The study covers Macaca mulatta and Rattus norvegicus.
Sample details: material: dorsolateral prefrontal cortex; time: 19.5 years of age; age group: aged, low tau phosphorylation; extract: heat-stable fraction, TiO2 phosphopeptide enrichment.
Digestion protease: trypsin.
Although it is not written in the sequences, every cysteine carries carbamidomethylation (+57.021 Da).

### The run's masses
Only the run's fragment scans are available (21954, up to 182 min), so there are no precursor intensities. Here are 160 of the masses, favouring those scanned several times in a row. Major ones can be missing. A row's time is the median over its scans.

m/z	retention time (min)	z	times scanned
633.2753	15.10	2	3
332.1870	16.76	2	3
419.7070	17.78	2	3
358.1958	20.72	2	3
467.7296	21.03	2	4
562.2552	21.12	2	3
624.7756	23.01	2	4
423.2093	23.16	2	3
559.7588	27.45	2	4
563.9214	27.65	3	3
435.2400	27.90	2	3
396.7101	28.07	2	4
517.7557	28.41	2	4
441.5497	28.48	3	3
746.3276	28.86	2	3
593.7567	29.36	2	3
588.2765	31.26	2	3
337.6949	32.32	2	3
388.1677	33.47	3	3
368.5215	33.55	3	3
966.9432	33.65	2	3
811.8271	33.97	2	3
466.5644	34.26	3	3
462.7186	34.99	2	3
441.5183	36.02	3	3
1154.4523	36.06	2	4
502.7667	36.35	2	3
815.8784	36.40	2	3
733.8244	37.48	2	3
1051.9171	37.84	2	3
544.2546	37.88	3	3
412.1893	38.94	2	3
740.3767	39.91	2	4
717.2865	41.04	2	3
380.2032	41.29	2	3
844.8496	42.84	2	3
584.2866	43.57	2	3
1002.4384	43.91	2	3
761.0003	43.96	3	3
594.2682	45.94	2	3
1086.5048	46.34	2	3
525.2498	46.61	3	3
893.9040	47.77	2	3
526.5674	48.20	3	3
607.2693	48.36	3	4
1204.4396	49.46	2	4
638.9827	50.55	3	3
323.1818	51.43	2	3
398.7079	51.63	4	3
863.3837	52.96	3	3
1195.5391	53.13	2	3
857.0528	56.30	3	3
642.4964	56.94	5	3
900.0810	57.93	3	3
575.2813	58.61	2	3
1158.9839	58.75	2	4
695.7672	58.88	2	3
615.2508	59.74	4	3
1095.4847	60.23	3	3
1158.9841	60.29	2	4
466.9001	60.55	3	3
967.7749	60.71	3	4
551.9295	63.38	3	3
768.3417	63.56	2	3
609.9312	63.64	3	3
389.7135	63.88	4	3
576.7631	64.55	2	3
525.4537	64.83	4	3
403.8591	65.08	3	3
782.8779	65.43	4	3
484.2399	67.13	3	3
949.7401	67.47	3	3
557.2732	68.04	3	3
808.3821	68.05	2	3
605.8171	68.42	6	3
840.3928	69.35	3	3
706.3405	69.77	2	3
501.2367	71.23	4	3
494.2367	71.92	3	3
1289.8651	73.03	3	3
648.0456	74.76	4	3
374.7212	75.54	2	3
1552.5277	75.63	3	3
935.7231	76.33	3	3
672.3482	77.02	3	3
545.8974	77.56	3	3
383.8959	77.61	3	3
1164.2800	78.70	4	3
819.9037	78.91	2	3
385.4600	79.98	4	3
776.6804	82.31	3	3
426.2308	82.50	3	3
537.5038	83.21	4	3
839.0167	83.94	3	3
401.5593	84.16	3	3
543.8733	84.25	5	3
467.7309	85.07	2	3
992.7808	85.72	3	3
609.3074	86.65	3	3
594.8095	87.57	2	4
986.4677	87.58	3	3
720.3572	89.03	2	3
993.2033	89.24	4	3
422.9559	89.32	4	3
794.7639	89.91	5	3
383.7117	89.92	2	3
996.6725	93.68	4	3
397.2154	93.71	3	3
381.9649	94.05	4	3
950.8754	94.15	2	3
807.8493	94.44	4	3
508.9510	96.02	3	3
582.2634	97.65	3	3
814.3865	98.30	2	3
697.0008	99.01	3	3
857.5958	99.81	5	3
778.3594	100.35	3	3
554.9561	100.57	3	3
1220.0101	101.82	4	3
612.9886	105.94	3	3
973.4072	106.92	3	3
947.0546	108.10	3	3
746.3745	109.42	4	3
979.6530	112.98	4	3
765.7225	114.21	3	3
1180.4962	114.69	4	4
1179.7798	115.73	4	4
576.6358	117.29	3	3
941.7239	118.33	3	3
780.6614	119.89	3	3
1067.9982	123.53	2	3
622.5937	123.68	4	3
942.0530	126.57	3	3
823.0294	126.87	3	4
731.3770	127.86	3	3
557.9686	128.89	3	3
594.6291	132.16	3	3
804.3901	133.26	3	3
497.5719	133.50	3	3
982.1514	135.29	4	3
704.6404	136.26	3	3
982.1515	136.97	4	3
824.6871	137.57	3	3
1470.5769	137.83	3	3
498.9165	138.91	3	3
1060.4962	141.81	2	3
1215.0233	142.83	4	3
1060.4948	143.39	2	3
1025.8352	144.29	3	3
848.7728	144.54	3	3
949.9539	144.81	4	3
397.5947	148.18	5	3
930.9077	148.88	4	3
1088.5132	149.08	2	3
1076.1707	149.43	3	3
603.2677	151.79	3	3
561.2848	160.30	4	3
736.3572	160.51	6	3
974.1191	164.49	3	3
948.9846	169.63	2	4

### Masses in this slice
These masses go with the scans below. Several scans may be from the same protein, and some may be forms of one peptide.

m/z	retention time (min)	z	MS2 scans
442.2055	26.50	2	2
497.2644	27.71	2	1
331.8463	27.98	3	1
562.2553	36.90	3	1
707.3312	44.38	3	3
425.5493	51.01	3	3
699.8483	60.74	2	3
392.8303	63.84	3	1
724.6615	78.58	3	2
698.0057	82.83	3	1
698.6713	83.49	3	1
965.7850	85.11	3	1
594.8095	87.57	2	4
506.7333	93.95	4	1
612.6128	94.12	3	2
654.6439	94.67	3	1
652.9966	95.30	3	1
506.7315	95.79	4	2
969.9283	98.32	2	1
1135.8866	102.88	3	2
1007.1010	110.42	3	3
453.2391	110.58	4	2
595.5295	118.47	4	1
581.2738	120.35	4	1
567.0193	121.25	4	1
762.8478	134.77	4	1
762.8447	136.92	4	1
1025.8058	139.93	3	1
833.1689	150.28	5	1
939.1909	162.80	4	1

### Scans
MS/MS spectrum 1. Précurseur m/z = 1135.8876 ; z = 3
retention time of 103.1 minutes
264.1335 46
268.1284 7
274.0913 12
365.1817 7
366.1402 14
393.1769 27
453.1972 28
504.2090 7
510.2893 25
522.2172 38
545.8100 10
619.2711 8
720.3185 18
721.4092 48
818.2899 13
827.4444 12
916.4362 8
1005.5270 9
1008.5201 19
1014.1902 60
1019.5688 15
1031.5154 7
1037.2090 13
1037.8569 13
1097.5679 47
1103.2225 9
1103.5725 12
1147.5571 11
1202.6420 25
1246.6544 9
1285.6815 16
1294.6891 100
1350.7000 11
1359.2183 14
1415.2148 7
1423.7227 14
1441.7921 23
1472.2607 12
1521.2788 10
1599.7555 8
Best match: not identified

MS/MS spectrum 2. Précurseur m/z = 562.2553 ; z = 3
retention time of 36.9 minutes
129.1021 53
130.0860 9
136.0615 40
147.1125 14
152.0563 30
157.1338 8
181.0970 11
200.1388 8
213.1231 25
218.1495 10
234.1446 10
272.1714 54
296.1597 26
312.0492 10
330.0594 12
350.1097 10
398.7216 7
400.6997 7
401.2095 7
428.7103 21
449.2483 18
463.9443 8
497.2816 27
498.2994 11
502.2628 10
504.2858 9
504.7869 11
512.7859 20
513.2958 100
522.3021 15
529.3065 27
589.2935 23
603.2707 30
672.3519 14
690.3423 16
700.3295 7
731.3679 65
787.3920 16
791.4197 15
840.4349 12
Best match: TRETDKS(+79.97)PTSTEPR
Assignment confidence: 99%
Protein: Centriole, cilia and spindle associated protein (CCSAP, F6SB46)
Fragment annotation: 272.1714 = y2, 400.6997 = b7-H3PO4++, 401.2095 = y3, 428.7103 = y8-H3PO4++, 502.2628 = y4, 589.2935 = y5, 603.2707 = b5, 690.3423 = y6, 731.3679 = b6, 787.3920 = y7

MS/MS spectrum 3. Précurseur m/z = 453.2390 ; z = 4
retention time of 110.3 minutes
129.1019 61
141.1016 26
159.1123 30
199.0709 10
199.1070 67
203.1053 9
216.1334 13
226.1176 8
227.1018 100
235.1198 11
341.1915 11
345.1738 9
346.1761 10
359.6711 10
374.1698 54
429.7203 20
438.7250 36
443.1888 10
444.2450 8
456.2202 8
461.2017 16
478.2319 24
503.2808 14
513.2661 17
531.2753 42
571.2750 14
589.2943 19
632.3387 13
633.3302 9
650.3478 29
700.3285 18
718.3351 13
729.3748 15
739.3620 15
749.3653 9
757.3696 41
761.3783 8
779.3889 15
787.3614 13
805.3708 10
Best match: DKPHVNVGTIGHVDHGK
Assignment confidence: 90%
Protein: Elongation factor Tu (TUFM, F7ELD6)
Fragment annotation: 129.1019 = y1-H2O, 216.1334 = a2, 226.1176 = b2-H2O, 227.1018 = b2-NH3, 341.1915 = y3, 346.1761 = b6++, 456.2202 = y4, 478.2319 = b4, 749.3653 = y7

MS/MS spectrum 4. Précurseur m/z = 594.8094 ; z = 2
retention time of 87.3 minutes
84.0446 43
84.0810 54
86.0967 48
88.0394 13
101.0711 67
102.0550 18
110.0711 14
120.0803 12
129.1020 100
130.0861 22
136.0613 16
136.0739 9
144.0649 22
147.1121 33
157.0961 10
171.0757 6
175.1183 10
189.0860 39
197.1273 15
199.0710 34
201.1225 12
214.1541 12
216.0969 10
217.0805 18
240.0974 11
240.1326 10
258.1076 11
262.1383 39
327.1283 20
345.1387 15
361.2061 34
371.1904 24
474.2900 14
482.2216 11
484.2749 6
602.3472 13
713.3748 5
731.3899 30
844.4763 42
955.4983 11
Best match: DTQLQ(+0.98)QIVDK
Assignment confidence: 98%
Protein: Calcineurin subunit B type 1 (Ppp3r1, P63100, Rattus norvegicus)
Fragment annotation: 84.0446 = imm Q-NH3, 84.0810 = imm K-NH3, 86.0967 = imm L/I, 88.0394 = a1, 101.0711 = imm Q, 129.1020 = y1-H2O, 130.0861 = y1-NH3, 147.1121 = y1, 189.0860 = a2, 199.0710 = b2-H2O, 217.0805 = b2, 258.1076 = int Q(+0.98)Q, 262.1383 = y2, 327.1283 = b3-H2O, 345.1387 = b3, 361.2061 = y3, 371.1904 = int QLQ(+0.98), 474.2900 = y4, 484.2749 = int LQ(+0.98)QI, 602.3472 = y5, 713.3748 = y6-H2O, 731.3899 = y6, 844.4763 = y7, 955.4983 = y8-NH3

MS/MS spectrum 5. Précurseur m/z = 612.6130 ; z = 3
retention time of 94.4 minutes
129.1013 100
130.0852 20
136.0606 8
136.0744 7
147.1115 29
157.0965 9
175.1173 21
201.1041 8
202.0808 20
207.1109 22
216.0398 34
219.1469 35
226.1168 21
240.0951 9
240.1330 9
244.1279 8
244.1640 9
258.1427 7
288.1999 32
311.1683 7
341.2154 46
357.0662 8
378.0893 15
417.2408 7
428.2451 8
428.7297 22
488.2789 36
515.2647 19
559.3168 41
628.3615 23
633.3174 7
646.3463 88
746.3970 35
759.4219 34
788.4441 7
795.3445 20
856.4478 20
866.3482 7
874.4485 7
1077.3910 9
Best match: S(+79.97)PSDLSPESPMLSSPPK
Assignment confidence: 40%
Also possible: SPSDLS(+79.97)PESPMLSSPPK, probability 35%; SPSDLSPES(+79.97)PMLSSPPK, probability 5%
Protein: Stathmin (STMN3, F6V0C3)
Fragment annotation (first sequence): 129.1013 = y1-H2O, 130.0852 = y1-NH3, 147.1115 = y1, 244.1640 = y2, 258.1427 = y5++, 341.2154 = y3, 428.2451 = y4, 428.7297 = y8++, 628.3615 = y6, 795.3445 = b8-H3PO4, 856.4478 = y8

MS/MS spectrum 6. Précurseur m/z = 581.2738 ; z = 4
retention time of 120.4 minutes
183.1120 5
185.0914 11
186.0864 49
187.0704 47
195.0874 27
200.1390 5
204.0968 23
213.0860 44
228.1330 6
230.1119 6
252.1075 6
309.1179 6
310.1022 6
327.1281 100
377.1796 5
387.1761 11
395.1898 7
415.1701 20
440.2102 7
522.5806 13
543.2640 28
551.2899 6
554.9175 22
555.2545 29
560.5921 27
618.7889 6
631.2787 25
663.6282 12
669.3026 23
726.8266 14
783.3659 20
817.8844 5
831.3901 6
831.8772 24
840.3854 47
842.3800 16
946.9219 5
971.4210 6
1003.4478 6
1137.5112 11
Best match: HGGYKPSDEHKTDLNPDNLQG
Assignment confidence: 99%
Protein: Creatine kinase B-type (CKB, A0A1D5RHN0)
Fragment annotation: 185.0914 = int PS, 186.0864 = y2-H2O, 187.0704 = y2-NH3, 195.0874 = b2, 200.1390 = int LN-CO, 204.0968 = y2, 213.0860 = int PD, 228.1330 = int LN, 252.1075 = b3, 327.1281 = int NPD, 387.1761 = a4, 415.1701 = b4, 440.2102 = int DLNP, 522.5806 = b14+++, 543.2640 = b5, 560.5921 = b15+++, 618.7889 = b11++, 631.2787 = b17+++, 669.3026 = b12++, 726.8266 = b13++, 783.3659 = b14++, 831.3901 = b15-H2O++, 831.8772 = b15-NH3++, 840.3854 = b15++, 842.3800 = b8, 971.4210 = b9, 1003.4478 = b18++

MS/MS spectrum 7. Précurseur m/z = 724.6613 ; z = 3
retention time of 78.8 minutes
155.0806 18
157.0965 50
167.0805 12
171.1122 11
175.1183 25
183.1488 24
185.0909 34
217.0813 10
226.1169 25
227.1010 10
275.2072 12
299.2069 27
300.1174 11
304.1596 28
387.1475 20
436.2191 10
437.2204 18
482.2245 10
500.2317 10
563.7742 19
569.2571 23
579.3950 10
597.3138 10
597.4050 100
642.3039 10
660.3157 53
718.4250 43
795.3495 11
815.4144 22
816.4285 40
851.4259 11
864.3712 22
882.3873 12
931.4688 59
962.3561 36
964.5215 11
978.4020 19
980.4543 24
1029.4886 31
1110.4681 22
Best match: SPSDLS(+79.97)PESPMLSS(+79.97)PPKKK
Assignment confidence: 45%
Also possible: SPSDLSPES(+79.97)PMLSS(+79.97)PPKKK, probability 35%; SPSDLS(+79.97)PESPMLS(+79.97)SPPKKK, probability 10%; SPSDLSPES(+79.97)PMLS(+79.97)SPPKKK, probability 5%
Protein: Stathmin (STMN3, F6V0C3)
Fragment annotation (first sequence): 157.0965 = a2, 167.0805 = b2-H2O, 185.0909 = b2, 217.0813 = int ES, 227.1010 = int PE, 275.2072 = y2, 299.2069 = y5++, 300.1174 = int PSD, 387.1475 = b4, 482.2245 = b5-H2O, 500.2317 = b5, 569.2571 = b6-H3PO4, 597.4050 = y5, 795.3495 = b8-H3PO4, 851.4259 = y7, 882.3873 = b9-H3PO4, 962.3561 = b9-H2O, 964.5215 = y8, 1110.4681 = b11-H3PO4

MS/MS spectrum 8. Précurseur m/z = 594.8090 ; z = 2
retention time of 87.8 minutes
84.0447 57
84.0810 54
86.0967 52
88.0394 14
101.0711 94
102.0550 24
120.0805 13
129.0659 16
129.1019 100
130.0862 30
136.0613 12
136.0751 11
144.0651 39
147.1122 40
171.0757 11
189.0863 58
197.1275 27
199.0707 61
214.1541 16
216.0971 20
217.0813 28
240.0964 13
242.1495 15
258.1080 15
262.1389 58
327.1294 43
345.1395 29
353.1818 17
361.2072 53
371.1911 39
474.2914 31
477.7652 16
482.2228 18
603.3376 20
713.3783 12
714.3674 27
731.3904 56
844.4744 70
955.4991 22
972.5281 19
The same precursor as scan 4. A modification may sit on another residue here, which would move the fragments between the two sites. Shared peaks include scan 4's b2, b3, y1, y2, y3, y4, y6 and y7.
Best match: DTQLQQ(+0.98)IVDK
Assignment confidence: 95%
Protein: Calcineurin subunit B type 1 (Ppp3r1, P63100, Rattus norvegicus)
Fragment annotation: 84.0447 = imm Q-NH3, 84.0810 = imm K-NH3, 86.0967 = imm L/I, 88.0394 = a1, 101.0711 = imm Q, 129.1019 = y1-H2O, 130.0862 = y1-NH3, 147.1122 = y1, 189.0863 = a2, 199.0707 = b2-H2O, 214.1541 = int QL-CO, 217.0813 = b2, 242.1495 = int QL, 258.1080 = int QQ(+0.98), 262.1389 = y2, 327.1294 = b3-H2O, 345.1395 = b3, 361.2072 = y3, 371.1911 = int LQQ(+0.98), 474.2914 = y4, 477.7652 = y8-H2O++, 603.3376 = y5, 713.3783 = y6-H2O, 714.3674 = y6-NH3, 731.3904 = y6, 844.4744 = y7, 955.4991 = y8-NH3, 972.5281 = y8

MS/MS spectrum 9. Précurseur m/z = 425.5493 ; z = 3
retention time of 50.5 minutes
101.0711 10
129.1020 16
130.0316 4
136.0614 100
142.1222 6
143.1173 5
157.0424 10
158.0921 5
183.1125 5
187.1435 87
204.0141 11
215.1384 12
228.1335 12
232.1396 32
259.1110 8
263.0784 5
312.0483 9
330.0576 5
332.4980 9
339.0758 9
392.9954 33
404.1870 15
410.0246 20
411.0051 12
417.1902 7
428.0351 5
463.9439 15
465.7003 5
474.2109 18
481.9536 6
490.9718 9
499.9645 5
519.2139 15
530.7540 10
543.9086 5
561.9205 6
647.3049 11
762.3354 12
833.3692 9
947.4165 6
Best match: TIINADKDGDGR
Assignment confidence: 99%
Protein: Calcineurin subunit B type 1 (Ppp3r1, P63100, Rattus norvegicus)
Fragment annotation: 158.0921 = y1-NH3, 187.1435 = a2, 215.1384 = b2, 228.1335 = int IN, 232.1396 = y2, 404.1870 = y4, 417.1902 = y8++, 465.7003 = y9-NH3++, 474.2109 = y9++, 519.2139 = y5, 530.7540 = y10++, 647.3049 = y6, 762.3354 = y7, 833.3692 = y8, 947.4165 = y9

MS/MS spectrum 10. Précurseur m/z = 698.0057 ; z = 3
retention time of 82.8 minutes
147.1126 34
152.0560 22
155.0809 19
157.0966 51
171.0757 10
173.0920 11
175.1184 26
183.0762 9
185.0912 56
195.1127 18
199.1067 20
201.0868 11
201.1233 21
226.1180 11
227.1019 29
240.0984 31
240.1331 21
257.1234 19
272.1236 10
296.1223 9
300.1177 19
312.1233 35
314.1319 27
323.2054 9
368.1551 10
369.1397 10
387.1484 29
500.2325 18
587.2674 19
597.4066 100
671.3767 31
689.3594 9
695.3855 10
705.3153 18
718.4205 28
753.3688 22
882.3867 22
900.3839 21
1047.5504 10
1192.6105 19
Best match: SPSDLSPESPMLSS(+79.97)PPKKK
Assignment confidence: 70%
Also possible: SPSDLSPESPMLS(+79.97)SPPKKK, probability 15%
Protein: Stathmin (STMN3, F6V0C3)
Fragment annotation (first sequence): 147.1126 = y1, 157.0966 = a2, 185.0912 = b2, 195.1127 = int PP, 199.1067 = int PE-CO, 201.1233 = int LS, 227.1019 = int PE, 272.1236 = b3, 296.1223 = int SPE-H2O, 300.1177 = int PSD, 314.1319 = int SPE, 323.2054 = int PPK, 369.1397 = b4-H2O, 387.1484 = b4, 500.2325 = b5, 587.2674 = b6, 597.4066 = y5, 753.3688 = y13++, 882.3867 = b9-H2O, 900.3839 = b9, 1192.6105 = y10

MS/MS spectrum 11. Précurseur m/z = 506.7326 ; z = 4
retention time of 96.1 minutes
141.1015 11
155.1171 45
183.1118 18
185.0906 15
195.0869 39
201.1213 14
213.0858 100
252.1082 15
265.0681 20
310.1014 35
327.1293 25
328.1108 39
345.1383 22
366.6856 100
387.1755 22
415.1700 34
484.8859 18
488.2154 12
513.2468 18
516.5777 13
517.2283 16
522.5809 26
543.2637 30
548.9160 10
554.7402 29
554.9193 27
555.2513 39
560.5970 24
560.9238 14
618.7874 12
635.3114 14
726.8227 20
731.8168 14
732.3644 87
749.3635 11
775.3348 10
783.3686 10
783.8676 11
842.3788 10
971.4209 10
Compared with scan 6, the neutral mass is about 298.16 Da lighter. The peaks in common include that scan's b5, b8, b9, b11++, b13++, b14++, b14+++ and b15+++.
Best match: HGGYKPSDEHKTDLNPDN
Assignment confidence: 99%
Protein: Creatine kinase B-type (CKB, A0A1D5RHN0)
Fragment annotation: 195.0869 = b2, 252.1082 = b3, 327.1293 = y3-H2O, 328.1108 = y3-NH3, 345.1383 = y3, 387.1755 = a4, 415.1700 = b4, 484.8859 = b13+++, 522.5809 = b14+++, 543.2637 = b5, 554.7402 = b10++, 560.5970 = b15+++, 618.7874 = b11++, 726.8227 = b13++, 783.3686 = b14++, 783.8676 = b14++ iso1, 842.3788 = b8, 971.4209 = b9

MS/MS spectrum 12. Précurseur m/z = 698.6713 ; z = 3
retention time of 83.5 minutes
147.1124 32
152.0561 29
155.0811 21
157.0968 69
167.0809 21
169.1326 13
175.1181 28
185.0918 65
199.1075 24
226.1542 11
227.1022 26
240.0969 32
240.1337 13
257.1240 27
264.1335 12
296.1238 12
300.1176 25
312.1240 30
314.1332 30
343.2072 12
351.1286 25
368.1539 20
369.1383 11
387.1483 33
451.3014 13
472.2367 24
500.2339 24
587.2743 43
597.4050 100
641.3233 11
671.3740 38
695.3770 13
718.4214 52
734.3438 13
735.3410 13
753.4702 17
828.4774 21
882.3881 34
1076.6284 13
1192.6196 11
Best match: SPSDLSPESPMLSS(+79.97)PPKKK with an M+2 precursor
Assignment confidence: 70%
Also possible: SPSDLSPESPMLS(+79.97)SPPKKK with an M+2 precursor, probability 15%
Protein: Stathmin (STMN3, F6V0C3)
Fragment annotation (first sequence): 147.1124 = y1, 157.0968 = a2, 167.0809 = b2-H2O, 185.0918 = b2, 199.1075 = int PE-CO, 226.1542 = int PK, 227.1022 = int PE, 296.1238 = int SPE-H2O, 300.1176 = int PSD, 314.1332 = int SPE, 369.1383 = b4-H2O, 387.1483 = b4, 451.3014 = int PPKK, 472.2367 = a5, 500.2339 = b5, 587.2743 = b6, 597.4050 = y5, 753.4702 = y7-H3PO4, 882.3881 = b9-H2O, 1192.6196 = y10

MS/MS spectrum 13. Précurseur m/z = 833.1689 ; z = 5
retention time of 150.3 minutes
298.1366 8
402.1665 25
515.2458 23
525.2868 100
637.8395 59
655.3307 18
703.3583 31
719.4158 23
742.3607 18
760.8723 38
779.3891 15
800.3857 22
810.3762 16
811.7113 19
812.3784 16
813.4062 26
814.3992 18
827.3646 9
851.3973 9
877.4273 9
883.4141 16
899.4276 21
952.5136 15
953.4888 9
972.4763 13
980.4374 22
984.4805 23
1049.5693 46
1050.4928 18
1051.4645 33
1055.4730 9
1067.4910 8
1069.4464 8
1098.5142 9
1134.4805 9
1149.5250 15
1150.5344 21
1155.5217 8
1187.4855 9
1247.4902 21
Best match: GSGEKPVSASGDDTESLHS(+79.97)QGEEEFDMPQPPHGHVLHR with an M+1 precursor
Assignment confidence: 30%
Also possible: GSGEKPVSASGDDTES(+79.97)LHSQGEEEFDMPQPPHGHVLHR with an M+1 precursor, probability 30%; GSGEKPVSASGDDT(+79.97)ESLHSQGEEEFDMPQPPHGHVLHR with an M+1 precursor, probability 15%; GSGEKPVSAS(+79.97)GDDTESLHSQGEEEFDMPQPPHGHVLHR with an M+1 precursor, probability 10%
Protein: TP53-binding protein 1 (TP53BP1, H9EW55)
Fragment annotation (first sequence): 525.2868 = y9++, 637.8395 = y11++, 655.3307 = b7, 703.3583 = y12++, 742.3607 = b8, 760.8723 = y13++, 813.4062 = b9, 883.4141 = b10-NH3, 952.5136 = y8, 1049.5693 = y9, 1055.4730 = b12-NH3, 1069.4464 = b22-H3PO4++, 1187.4855 = b13, 1247.4902 = b24++

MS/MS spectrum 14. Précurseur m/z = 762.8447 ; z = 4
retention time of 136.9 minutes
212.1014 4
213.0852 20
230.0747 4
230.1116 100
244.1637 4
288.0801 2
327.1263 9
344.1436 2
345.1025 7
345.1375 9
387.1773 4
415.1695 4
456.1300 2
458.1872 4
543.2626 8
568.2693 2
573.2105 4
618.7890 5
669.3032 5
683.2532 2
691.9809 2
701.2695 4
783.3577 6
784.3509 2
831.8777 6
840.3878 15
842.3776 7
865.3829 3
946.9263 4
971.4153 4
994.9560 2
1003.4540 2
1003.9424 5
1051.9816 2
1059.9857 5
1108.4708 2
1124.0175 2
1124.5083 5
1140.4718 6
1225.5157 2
Against scan 6, the neutral mass is about 726.28 Da heavier. Recurring here: scan 6's b5, b8, b9, b11++, b12++, b14++, b15++ and b18++.
Best match: HGGYKPSDEHKTDLNPDNLQGGDDLDPN
Assignment confidence: 99%
Protein: Creatine kinase B-type (CKB, A0A1D5RHN0)
Fragment annotation: 212.1014 = y2-H2O, 213.0852 = y2-NH3, 230.0747 = int DN, 230.1116 = y2, 288.0801 = int GDD, 327.1263 = y3-H2O, 344.1436 = int DDL, 345.1025 = int GGDD, 345.1375 = y3, 387.1773 = a4, 415.1695 = b4, 543.2626 = b5, 568.2693 = int PDNLQ, 618.7890 = b11++, 669.3032 = b12++, 783.3577 = b14++, 831.8777 = b15-NH3++, 840.3878 = b15++, 842.3776 = b8, 971.4153 = b9, 1003.4540 = b18++, 1059.9857 = b19++, 1108.4708 = b10, 1124.0175 = b20++, 1140.4718 = y11-NH3

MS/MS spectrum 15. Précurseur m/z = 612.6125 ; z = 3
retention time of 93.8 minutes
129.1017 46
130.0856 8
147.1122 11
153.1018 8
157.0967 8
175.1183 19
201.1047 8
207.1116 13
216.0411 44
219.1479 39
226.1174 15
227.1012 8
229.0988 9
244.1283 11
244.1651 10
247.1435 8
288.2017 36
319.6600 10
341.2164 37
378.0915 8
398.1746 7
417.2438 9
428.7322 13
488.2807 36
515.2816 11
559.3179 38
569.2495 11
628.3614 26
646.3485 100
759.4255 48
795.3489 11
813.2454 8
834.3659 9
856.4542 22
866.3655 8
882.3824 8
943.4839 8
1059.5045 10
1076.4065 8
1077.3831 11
Best match: S(+79.97)PSDLSPESPMLSSPPK
Assignment confidence: 65%
Also possible: SPSDLS(+79.97)PESPMLSSPPK, probability 30%
Protein: Stathmin (STMN3, F6V0C3)
Fragment annotation (first sequence): 129.1017 = y1-H2O, 130.0856 = y1-NH3, 147.1122 = y1, 244.1651 = y2, 341.2164 = y3, 428.7322 = y8++, 515.2816 = y5, 569.2495 = b6-H3PO4, 628.3614 = y6, 795.3489 = b8-H3PO4, 856.4542 = y8, 882.3824 = b9-H3PO4, 943.4839 = y9

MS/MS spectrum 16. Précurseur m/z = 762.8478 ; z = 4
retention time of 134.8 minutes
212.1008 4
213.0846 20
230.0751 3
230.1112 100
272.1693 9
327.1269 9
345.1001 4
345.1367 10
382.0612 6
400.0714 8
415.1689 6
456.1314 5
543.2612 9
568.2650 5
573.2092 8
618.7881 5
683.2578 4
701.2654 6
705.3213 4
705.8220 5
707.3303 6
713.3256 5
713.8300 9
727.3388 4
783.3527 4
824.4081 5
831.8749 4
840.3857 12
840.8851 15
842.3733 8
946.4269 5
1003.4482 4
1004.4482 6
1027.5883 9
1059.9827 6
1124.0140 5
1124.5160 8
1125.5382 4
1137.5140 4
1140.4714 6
Same precursor as scan 14, but 2 min earlier. The peaks in common include scan 14's b11++, b14++, b15++, b18++, b19++, b20++, y2 and y3.
Best match: HGGYKPSDEHKTDLNPDNLQGGDDLDPN
Assignment confidence: 90%
Protein: Creatine kinase B-type (CKB, A0A1D5RHN0)
Fragment annotation: 212.1008 = y2-H2O, 213.0846 = y2-NH3, 230.0751 = int DN, 230.1112 = y2, 327.1269 = y3-H2O, 345.1001 = int GGDD, 345.1367 = y3, 415.1689 = b4, 543.2612 = b5, 568.2650 = int PDNLQ, 618.7881 = b11++, 727.3388 = b7, 783.3527 = b14++, 831.8749 = b15-NH3++, 840.3857 = b15++, 840.8851 = b15++ iso1, 842.3733 = b8, 946.4269 = b17++, 1003.4482 = b18++, 1059.9827 = b19++, 1124.0140 = b20++, 1124.5160 = b20++ iso1, 1140.4714 = y11-NH3

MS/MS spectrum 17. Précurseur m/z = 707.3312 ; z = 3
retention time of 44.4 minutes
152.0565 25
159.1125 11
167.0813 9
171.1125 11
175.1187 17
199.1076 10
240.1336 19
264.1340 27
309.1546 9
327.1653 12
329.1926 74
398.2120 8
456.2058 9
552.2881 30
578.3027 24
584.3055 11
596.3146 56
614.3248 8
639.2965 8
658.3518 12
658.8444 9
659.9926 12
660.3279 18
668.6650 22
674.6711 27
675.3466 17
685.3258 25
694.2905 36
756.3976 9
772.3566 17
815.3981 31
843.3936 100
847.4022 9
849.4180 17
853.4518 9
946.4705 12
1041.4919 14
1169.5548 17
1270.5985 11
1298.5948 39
Best match: RVGEQDSAPTQEKPTS(+79.97)PGR
Assignment confidence: 98%
Protein: Sorbin and SH3 domain containing 1 (SORBS1, A0A5F8AKS6)
Fragment annotation: 171.1125 = int PT-CO, 175.1187 = y1, 199.1076 = int PT, 309.1546 = int PTQ-H2O, 327.1653 = int PTQ, 329.1926 = y3, 398.2120 = y4-H3PO4, 456.2058 = int PTQE, 552.2881 = b5-H2O, 584.3055 = int PTQEK, 596.3146 = y6-H3PO4, 639.2965 = y11++, 674.6711 = precursor-H3PO4+++, 685.3258 = b6, 694.2905 = y6, 772.3566 = b7, 815.3981 = a8, 843.3936 = b8, 847.4022 = b16-H3PO4++, 853.4518 = y8-H3PO4, 1041.4919 = b10, 1169.5548 = b11, 1270.5985 = a12, 1298.5948 = b12

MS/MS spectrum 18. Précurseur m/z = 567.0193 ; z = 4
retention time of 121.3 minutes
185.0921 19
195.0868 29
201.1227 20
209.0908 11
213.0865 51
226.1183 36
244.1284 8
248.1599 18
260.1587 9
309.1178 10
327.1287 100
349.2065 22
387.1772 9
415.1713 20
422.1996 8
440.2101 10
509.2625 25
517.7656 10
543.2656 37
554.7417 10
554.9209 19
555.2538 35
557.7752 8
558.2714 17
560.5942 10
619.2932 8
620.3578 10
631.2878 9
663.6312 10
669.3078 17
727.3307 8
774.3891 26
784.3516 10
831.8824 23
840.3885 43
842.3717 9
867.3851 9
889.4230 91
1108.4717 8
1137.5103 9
Compared with scan 6, the neutral mass is about 57.02 Da lighter. Shared peaks include that scan's b2, b4, b5, b8, b12++, b15++, b15+++ and b17+++.
Best match: HGGYKPSDEHKTDLNPDNLQ
Assignment confidence: 90%
Protein: Creatine kinase B-type (CKB, A0A1D5RHN0)
Fragment annotation: 195.0868 = b2, 260.1587 = y2, 327.1287 = int NPD, 387.1772 = a4, 415.1713 = b4, 440.2101 = int DLNP, 543.2656 = b5, 554.7417 = b10++, 560.5942 = b15+++, 631.2878 = b17+++, 669.3078 = b12++, 831.8824 = b15-NH3++, 840.3885 = b15++, 842.3717 = b8, 1108.4717 = b10

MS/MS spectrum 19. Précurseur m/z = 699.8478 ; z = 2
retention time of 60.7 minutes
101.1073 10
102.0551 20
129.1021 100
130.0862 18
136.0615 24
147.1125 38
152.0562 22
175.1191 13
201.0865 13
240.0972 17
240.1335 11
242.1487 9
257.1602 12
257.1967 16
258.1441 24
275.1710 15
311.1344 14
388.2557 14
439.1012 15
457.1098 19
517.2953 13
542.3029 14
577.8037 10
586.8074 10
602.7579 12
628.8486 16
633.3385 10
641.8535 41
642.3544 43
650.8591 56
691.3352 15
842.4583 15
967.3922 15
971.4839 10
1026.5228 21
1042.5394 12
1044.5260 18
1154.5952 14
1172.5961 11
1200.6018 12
Best match: KKDTS(+79.97)LEELQK
Assignment confidence: 60%
Also possible: KKDT(+79.97)SLEELQK, probability 40%
Protein: Stathmin (STMN3, F6V0C3)
Fragment annotation (first sequence): 101.1073 = a1, 102.0551 = imm E, 129.1021 = y1-H2O, 130.0862 = y1-NH3, 147.1125 = y1, 257.1602 = y2-H2O, 257.1967 = b2, 258.1441 = y2-NH3, 275.1710 = y2, 388.2557 = y3, 517.2953 = y4, 577.8037 = b10-H3PO4++, 586.8074 = y10-H3PO4++, 650.8591 = precursor-H3PO4++, 691.3352 = precursor-NH3++, 1044.5260 = y9-H3PO4, 1154.5952 = b10-H3PO4

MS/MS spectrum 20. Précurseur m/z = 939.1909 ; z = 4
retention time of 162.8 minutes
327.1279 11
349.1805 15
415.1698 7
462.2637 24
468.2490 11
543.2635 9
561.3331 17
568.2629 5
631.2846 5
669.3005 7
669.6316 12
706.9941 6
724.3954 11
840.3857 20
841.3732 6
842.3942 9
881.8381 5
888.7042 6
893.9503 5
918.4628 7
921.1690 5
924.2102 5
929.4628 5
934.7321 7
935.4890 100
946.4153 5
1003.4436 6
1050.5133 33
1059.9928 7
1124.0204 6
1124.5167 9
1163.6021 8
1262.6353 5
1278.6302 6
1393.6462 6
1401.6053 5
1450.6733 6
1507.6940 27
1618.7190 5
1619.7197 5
Relative to scan 16, this peptide measures about 705.37 Da heavier. Shared peaks include that scan's b4, b5, b15++, b17++, b18++, b19++ and b20++. Moved by the same mass: that scan's y2 to 935.4890 (y8 here), y3 to 1050.5133 (y9 here).
Best match: HGGYKPSDEHKTDLNPDNLQGGDDLDPNYVLSSR
Assignment confidence: 99%
Protein: Creatine kinase B-type (CKB, A0A1D5RHN0)
Fragment annotation: 327.1279 = int NPD, 349.1805 = y3, 415.1698 = b4, 462.2637 = y4, 468.2490 = y8++, 543.2635 = b5, 561.3331 = y5, 631.2846 = b17+++, 669.3005 = b18+++, 669.6316 = b18+++ iso1, 706.9941 = b19+++, 724.3954 = y6, 840.3857 = b15++, 918.4628 = y8-NH3, 935.4890 = y8, 946.4153 = b17++, 1003.4436 = b18++, 1050.5133 = y9, 1059.9928 = b19++, 1124.0204 = b20++, 1124.5167 = b20++ iso1, 1163.6021 = y10, 1278.6302 = y11, 1393.6462 = y12, 1401.6053 = b26-NH3++, 1450.6733 = y13, 1507.6940 = y14, 1618.7190 = y15-NH3, 1619.7197 = y15-NH3 iso1

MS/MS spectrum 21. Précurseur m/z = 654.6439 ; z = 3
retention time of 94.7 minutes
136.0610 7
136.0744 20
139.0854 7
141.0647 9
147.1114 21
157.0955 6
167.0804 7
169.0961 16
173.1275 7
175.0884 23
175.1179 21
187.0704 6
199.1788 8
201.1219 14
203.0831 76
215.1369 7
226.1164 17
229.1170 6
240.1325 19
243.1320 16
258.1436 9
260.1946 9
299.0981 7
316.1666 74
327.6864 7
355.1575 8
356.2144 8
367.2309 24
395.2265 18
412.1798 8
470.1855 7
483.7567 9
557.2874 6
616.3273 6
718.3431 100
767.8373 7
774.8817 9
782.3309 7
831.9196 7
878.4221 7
Best match: not identified

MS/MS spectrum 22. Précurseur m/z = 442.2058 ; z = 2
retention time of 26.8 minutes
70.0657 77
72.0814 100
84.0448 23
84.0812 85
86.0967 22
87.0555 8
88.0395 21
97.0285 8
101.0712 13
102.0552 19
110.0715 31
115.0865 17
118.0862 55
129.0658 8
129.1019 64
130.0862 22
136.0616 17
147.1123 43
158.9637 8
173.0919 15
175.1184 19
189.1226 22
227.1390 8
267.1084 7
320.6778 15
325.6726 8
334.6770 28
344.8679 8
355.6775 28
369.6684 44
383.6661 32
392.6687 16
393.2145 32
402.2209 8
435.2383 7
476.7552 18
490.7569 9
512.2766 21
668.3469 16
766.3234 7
Best match: KRS(+79.97)GEGAV
Assignment confidence: 85%
Protein: ATP-dependent 6-phosphofructokinase (PFKM, F6WXS8)
Fragment annotation: 72.0814 = imm V, 84.0448 = imm E-H2O, 84.0812 = imm K-NH3, 102.0552 = imm E, 118.0862 = y1, 189.1226 = y2, 334.6770 = b7-H3PO4++, 383.6661 = b7++, 393.2145 = precursor-H3PO4++, 668.3469 = b7-H3PO4, 766.3234 = b7

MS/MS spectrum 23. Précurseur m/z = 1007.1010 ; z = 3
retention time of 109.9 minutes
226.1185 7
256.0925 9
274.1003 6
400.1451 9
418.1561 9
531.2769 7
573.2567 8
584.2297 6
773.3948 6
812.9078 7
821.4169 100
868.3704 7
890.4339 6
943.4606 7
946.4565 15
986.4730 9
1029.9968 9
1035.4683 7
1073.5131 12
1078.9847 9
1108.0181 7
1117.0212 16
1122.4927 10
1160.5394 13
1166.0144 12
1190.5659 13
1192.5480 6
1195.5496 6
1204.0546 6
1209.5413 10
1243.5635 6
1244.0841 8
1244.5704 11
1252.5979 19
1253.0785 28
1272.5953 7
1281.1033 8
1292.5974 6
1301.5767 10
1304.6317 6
Best match: ASDSGPSSSSSSSSS(+79.97)PPRTPFPYITCHR
Assignment confidence: 55%
Also possible: ASDSGPSSSSSS(+79.97)SSSPPRTPFPYITCHR, probability 15%; ASDSGPSSSSSSS(+79.97)SSPPRTPFPYITCHR, probability 10%; ASDSGPSSSSSSSS(+79.97)SPPRTPFPYITCHR, probability 5%
Protein: Drebrin (DBN1, F6WFH5)
Fragment annotation (first sequence): 256.0925 = b3-H2O, 274.1003 = b3, 400.1451 = b5-H2O, 418.1561 = b5, 573.2567 = y4, 584.2297 = b7-H2O, 812.9078 = y13-NH3++, 821.4169 = y13++, 946.4565 = y7, 986.4730 = y17-H3PO4++, 1029.9968 = y18-H3PO4++, 1035.4683 = y17++, 1073.5131 = y19-H3PO4++, 1078.9847 = y18++, 1117.0212 = y20-H3PO4++, 1122.4927 = y19++, 1160.5394 = y21-H3PO4++, 1166.0144 = y20++, 1190.5659 = y9, 1204.0546 = y22-H3PO4++, 1209.5413 = y21++, 1252.5979 = y23-H3PO4++, 1281.1033 = y24-H3PO4++, 1301.5767 = y23++

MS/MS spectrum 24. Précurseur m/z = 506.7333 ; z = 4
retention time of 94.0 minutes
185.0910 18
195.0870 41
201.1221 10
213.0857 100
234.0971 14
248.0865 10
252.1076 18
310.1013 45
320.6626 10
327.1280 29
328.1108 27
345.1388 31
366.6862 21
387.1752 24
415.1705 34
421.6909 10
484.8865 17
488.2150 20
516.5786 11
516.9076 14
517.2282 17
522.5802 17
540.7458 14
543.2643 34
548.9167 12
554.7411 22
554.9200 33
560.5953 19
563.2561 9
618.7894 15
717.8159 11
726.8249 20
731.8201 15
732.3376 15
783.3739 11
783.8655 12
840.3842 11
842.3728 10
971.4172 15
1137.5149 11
Same precursor as scan 11, but 2 min earlier. The peaks in common include scan 11's b10++, b11++, b13++, b13+++, b14++, b14+++, b15+++ and y3.
Best match: HGGYKPSDEHKTDLNPDN
Assignment confidence: 99%
Protein: Creatine kinase B-type (CKB, A0A1D5RHN0)
Fragment annotation: 185.0910 = int PS, 195.0870 = b2, 213.0857 = int PD, 234.0971 = b3-H2O, 248.0865 = y2, 252.1076 = b3, 320.6626 = b6++, 327.1280 = y3-H2O, 328.1108 = y3-NH3, 345.1388 = y3, 387.1752 = a4, 415.1705 = b4, 421.6909 = b8++, 484.8865 = b13+++, 522.5802 = b14+++, 543.2643 = b5, 554.7411 = b10++, 560.5953 = b15+++, 618.7894 = b11++, 717.8159 = b13-H2O++, 726.8249 = b13++, 783.3739 = b14++, 840.3842 = b15++, 842.3728 = b8, 971.4172 = b9

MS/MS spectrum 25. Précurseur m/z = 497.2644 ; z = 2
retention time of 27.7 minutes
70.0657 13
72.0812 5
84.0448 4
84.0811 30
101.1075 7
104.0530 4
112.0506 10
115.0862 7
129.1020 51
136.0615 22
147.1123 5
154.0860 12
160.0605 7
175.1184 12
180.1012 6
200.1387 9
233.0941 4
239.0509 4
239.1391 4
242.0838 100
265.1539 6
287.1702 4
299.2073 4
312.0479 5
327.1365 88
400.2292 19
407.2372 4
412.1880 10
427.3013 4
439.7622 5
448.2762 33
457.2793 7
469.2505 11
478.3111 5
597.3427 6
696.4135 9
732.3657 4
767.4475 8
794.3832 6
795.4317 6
Best match: KAVKS(+79.97)PQR
Assignment confidence: 99%
Protein: Centriole, cilia and spindle associated protein (CCSAP, F6SB46)
Fragment annotation: 70.0657 = imm P, 72.0812 = imm V, 84.0448 = imm Q-NH3, 84.0811 = imm K-NH3, 101.1075 = a1, 175.1184 = y1, 200.1387 = b2, 299.2073 = b3, 400.2292 = y3, 427.3013 = b4, 448.2762 = precursor-H3PO4++, 469.2505 = y4-H3PO4, 597.3427 = y5-H3PO4, 696.4135 = y6-H3PO4, 767.4475 = y7-H3PO4, 794.3832 = y6

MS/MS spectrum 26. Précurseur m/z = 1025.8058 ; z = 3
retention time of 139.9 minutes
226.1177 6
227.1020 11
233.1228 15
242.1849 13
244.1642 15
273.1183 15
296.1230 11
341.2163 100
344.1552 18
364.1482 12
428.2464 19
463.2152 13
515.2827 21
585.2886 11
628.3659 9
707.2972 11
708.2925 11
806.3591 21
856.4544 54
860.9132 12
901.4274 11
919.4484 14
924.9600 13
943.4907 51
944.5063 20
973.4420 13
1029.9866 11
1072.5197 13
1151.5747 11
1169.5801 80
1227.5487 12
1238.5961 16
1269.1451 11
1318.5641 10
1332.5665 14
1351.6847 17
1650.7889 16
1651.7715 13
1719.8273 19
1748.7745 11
Best match: ASGQSFEVILKS(+79.97)PSDLS(+79.97)PESPMLSSPPK
Assignment confidence: 95%
Protein: Stathmin (STMN3, F6V0C3)
Fragment annotation: 227.1020 = int PE, 242.1849 = int LK, 244.1642 = y2, 273.1183 = int SGQ, 341.2163 = y3, 344.1552 = b4, 364.1482 = int SFE, 428.2464 = y4, 463.2152 = int SFEV, 515.2827 = y5, 585.2886 = y11++, 628.3659 = y6, 707.2972 = b7, 806.3591 = b8, 856.4544 = y8, 901.4274 = b9-H2O, 919.4484 = b9, 943.4907 = y9, 973.4420 = y18-H3PO4++, 1029.9866 = y19-H3PO4++, 1072.5197 = y10, 1151.5747 = y11-H2O, 1169.5801 = y11, 1238.5961 = y12-H3PO4, 1318.5641 = y12-H2O, 1351.6847 = y13-H3PO4, 1650.7889 = y16-H3PO4, 1748.7745 = y16

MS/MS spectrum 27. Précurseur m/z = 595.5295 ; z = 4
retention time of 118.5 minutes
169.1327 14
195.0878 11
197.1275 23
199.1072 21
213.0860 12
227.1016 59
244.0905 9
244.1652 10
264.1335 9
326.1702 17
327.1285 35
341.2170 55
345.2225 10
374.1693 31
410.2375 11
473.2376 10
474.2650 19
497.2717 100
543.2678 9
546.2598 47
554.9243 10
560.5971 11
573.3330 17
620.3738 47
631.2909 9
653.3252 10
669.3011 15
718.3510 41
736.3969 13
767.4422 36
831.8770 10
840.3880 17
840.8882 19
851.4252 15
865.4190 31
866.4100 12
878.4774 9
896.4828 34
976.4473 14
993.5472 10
Best match: HGGYKPSDEHKTDLNPDNLQGG
Assignment confidence: 45%
Protein: Creatine kinase B-type (CKB, A0A1D5RHN0), if the peptide is right
Fragment annotation: 195.0878 = b2, 244.0905 = y3-NH3, 543.2678 = b5, 560.5971 = b15+++, 631.2909 = b17+++, 669.3011 = b18+++, 831.8770 = b15-NH3++, 840.3880 = b15++, 840.8882 = b15++ iso1

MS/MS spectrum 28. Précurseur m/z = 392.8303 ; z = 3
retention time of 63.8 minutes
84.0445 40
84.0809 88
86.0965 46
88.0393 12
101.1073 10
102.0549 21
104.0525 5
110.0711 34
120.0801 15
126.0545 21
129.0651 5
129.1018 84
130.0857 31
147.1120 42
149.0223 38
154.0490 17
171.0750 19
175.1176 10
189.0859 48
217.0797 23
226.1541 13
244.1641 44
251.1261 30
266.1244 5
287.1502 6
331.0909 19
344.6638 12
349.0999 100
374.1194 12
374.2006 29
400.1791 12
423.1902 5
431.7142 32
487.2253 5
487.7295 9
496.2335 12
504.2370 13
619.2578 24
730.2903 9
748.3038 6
Best match: SEDMRFS(+79.97)PK
Assignment confidence: 99%
Protein: TP53-binding protein 1 (TP53BP1, H9EW55)
Fragment annotation: 84.0445 = imm E-H2O, 84.0809 = imm K-NH3, 88.0393 = imm D, 101.1073 = imm K, 102.0549 = imm E, 104.0525 = imm M, 120.0801 = imm F, 129.1018 = y1-H2O, 130.0857 = y1-NH3, 147.1120 = y1, 189.0859 = a2, 217.0797 = b2, 226.1541 = y2-H2O, 244.1641 = y2, 374.2006 = y6-H3PO4++, 423.1902 = y6++, 431.7142 = y7-H3PO4++, 496.2335 = y8-H3PO4++, 619.2578 = b5, 748.3038 = b6-H2O

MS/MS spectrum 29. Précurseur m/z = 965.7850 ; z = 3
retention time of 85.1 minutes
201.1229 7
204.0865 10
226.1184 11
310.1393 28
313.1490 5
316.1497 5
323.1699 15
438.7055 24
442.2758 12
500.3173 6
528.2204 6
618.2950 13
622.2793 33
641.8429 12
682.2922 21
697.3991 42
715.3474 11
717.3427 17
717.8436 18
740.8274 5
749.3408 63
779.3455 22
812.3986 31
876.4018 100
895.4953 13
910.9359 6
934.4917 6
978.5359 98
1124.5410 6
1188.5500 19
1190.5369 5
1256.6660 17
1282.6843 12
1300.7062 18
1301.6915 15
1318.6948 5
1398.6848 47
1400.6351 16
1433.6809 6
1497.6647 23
Best match: RATLGPTPTT(+79.97)PPQPPDPSQPPPGPM(+15.99)QH
Assignment confidence: 90%
Protein: E3 ubiquitin-protein ligase PPP1R11 (PPP1R11, Q5TM51)
Fragment annotation: 226.1184 = int PQ, 310.1393 = int PPD, 313.1490 = int PSQ, 323.1699 = int PPQ, 438.7055 = y8++, 442.2758 = b4, 528.2204 = y4, 618.2950 = y6-CH4SO, 622.2793 = int PPDPSQ, 682.2922 = y6, 697.3991 = b7, 715.3474 = y7-CH4SO, 717.3427 = y14-CH4SO++, 717.8436 = y14-CH4SO++ iso1, 740.8274 = y14-NH3++, 749.3408 = y14++, 779.3455 = y7, 812.3986 = y8-CH4SO, 876.4018 = y8, 895.4953 = b9, 978.5359 = b10-H3PO4, 1124.5410 = y11-CH4SO, 1188.5500 = y11, 1190.5369 = y22-NH3++, 1300.7062 = b13-H3PO4, 1398.6848 = b13, 1400.6351 = y13, 1433.6809 = y14-CH4SO, 1497.6647 = y14

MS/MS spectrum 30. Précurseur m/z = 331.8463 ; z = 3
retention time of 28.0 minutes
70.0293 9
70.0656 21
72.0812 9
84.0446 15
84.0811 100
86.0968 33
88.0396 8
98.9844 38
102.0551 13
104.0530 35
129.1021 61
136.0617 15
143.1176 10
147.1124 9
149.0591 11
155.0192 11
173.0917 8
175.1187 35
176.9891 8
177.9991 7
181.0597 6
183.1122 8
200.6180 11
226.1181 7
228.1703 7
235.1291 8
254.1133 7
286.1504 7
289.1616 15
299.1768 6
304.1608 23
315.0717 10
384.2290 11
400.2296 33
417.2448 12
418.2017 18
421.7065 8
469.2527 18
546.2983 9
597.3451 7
Best match: KAVKS(+79.97)PQR
Assignment confidence: 99%
Protein: Centriole, cilia and spindle associated protein (CCSAP, F6SB46)
Fragment annotation: 70.0656 = imm P, 72.0812 = imm V, 84.0446 = imm Q-NH3, 84.0811 = imm K-NH3, 175.1187 = y1, 183.1122 = b2-NH3, 200.6180 = y3++, 235.1291 = y4-H3PO4++, 286.1504 = y2-NH3, 299.1768 = y5-H3PO4++, 384.2290 = y7-H3PO4++, 400.2296 = y3, 469.2527 = y4-H3PO4, 597.3451 = y5-H3PO4

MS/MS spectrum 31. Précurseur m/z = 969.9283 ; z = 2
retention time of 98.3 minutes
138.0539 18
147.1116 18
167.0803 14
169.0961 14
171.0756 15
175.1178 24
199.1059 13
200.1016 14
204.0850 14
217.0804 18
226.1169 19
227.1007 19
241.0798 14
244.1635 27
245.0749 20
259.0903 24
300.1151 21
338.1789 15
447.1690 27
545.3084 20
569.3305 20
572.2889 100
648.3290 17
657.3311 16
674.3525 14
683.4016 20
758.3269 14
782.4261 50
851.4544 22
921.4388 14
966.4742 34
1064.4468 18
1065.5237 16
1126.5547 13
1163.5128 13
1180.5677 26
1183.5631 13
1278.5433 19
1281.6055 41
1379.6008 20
Best match: TSEELTDVDS(+79.97)PLPHYR
Assignment confidence: 99%
Protein: Ermin (ERMN, A0A1D5Q5I2)
Fragment annotation: 171.0756 = b2-H2O, 175.1178 = y1, 217.0804 = int SE, 241.0798 = int EE-H2O, 259.0903 = int EE, 300.1151 = b3-H2O, 338.1789 = y2, 447.1690 = b4, 572.2889 = y4, 782.4261 = y6, 851.4544 = y7-H3PO4, 966.4742 = y8-H3PO4, 1064.4468 = y8, 1163.5128 = y9, 1180.5677 = y10-H3PO4, 1278.5433 = y10, 1281.6055 = y11-H3PO4, 1379.6008 = y11

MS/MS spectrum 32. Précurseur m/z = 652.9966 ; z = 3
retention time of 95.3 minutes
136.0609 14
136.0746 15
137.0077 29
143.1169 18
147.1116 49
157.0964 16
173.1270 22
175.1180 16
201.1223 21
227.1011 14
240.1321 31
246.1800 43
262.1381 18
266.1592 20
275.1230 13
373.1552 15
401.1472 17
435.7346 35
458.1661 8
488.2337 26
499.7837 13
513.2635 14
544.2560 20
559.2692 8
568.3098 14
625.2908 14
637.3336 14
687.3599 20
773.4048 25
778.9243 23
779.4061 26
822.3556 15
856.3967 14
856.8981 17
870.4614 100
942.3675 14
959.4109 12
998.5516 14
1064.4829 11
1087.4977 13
Best match: KEEWLLAKMAVAMS(+79.97)AAK
Assignment confidence: 30%
Protein: 2-oxoisovalerate dehydrogenase subunit alpha (Bckdha, A0ABK0LL10, Rattus norvegicus), if the peptide is right
Fragment annotation: 147.1116 = y1, 201.1223 = y2-NH3, 240.1321 = b2-H2O, 435.7346 = b7++, 499.7837 = b8++, 544.2560 = y10++, 870.4614 = b7, 942.3675 = y9-NH3, 959.4109 = y9, 998.5516 = b8, 1087.4977 = y10

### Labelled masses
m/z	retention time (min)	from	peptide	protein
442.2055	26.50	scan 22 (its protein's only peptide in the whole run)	KRS(+79.97)GEGAV	PFKM (rests on one peptide)
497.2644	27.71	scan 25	KAVKS(+79.97)PQR	CCSAP
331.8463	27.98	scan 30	KAVKS(+79.97)PQR	CCSAP
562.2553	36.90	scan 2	TRETDKS(+79.97)PTSTEPR	CCSAP
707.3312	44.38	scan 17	RVGEQDSAPTQEKPTS(+79.97)PGR	SORBS1
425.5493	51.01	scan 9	TIINADKDGDGR	Ppp3r1
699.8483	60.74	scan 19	KKDTS(+79.97)LEELQK (site uncertain)	STMN3
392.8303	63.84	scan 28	SEDMRFS(+79.97)PK	TP53BP1
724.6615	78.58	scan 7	SPSDLS(+79.97)PESPMLSS(+79.97)PPKKK (site uncertain)	STMN3
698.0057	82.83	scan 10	SPSDLSPESPMLSS(+79.97)PPKKK (site uncertain)	STMN3
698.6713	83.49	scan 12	SPSDLSPESPMLSS(+79.97)PPKKK with an M+2 precursor (site uncertain)	STMN3
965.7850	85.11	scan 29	RATLGPTPTT(+79.97)PPQPPDPSQPPPGPM(+15.99)QH	PPP1R11
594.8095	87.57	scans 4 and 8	DTQLQ(+0.98)QIVDK	Ppp3r1
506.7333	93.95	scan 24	HGGYKPSDEHKTDLNPDN	CKB
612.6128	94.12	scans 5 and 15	S(+79.97)PSDLSPESPMLSSPPK (site uncertain)	STMN3
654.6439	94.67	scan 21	unknown	-
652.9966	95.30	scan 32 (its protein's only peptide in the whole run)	KEEWLLAKMAVAMS(+79.97)AAK (only a guess)	Bckdha, if the peptide is right (rests on one peptide)
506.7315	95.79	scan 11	HGGYKPSDEHKTDLNPDN	CKB
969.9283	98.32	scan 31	TSEELTDVDS(+79.97)PLPHYR	ERMN
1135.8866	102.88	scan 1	unknown	-
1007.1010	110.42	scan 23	ASDSGPSSSSSSSSS(+79.97)PPRTPFPYITCHR (site uncertain)	DBN1
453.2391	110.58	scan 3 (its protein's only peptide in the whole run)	DKPHVNVGTIGHVDHGK	TUFM (rests on one peptide)
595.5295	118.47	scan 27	HGGYKPSDEHKTDLNPDNLQGG (only a guess)	CKB, if the peptide is right
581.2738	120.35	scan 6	HGGYKPSDEHKTDLNPDNLQG	CKB
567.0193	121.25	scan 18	HGGYKPSDEHKTDLNPDNLQ	CKB
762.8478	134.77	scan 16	HGGYKPSDEHKTDLNPDNLQGGDDLDPN	CKB
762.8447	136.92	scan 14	HGGYKPSDEHKTDLNPDNLQGGDDLDPN	CKB
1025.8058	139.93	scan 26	ASGQSFEVILKS(+79.97)PSDLS(+79.97)PESPMLSSPPK	STMN3
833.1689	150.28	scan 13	GSGEKPVSASGDDTESLHS(+79.97)QGEEEFDMPQPPHGHVLHR with an M+1 precursor (site uncertain)	TP53BP1
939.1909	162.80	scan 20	HGGYKPSDEHKTDLNPDNLQGGDDLDPNYVLSSR	CKB

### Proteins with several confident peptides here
- Scans 2, 25 and 30: 2 peptides of Centriole, cilia and spindle associated protein (CCSAP, F6SB46). These scans cover residues 139-152 and 165-172 of its 285 residues.
- Scans 4, 8 and 9: 2 peptides of Calcineurin subunit B type 1 (Ppp3r1, P63100, Rattus norvegicus). These scans cover residues 126-147 of its 170 residues.
- Scans 5, 7, 10, 12, 15, 19 and 26: 4 peptides of Stathmin (STMN3, F6V0C3). These scans cover residues 53-91 of its 184 residues.
- Scans 6, 11, 14, 16, 18, 20 and 24: 5 peptides of Creatine kinase B-type (CKB, A0A1D5RHN0). These scans cover residues 109-142 of its 393 residues. Scan 27 may belong here too.
- Scans 13 and 28: 2 peptides of TP53-binding protein 1 (TP53BP1, H9EW55). These scans cover residues 264-272 and 1206-1243 of its 1977 residues.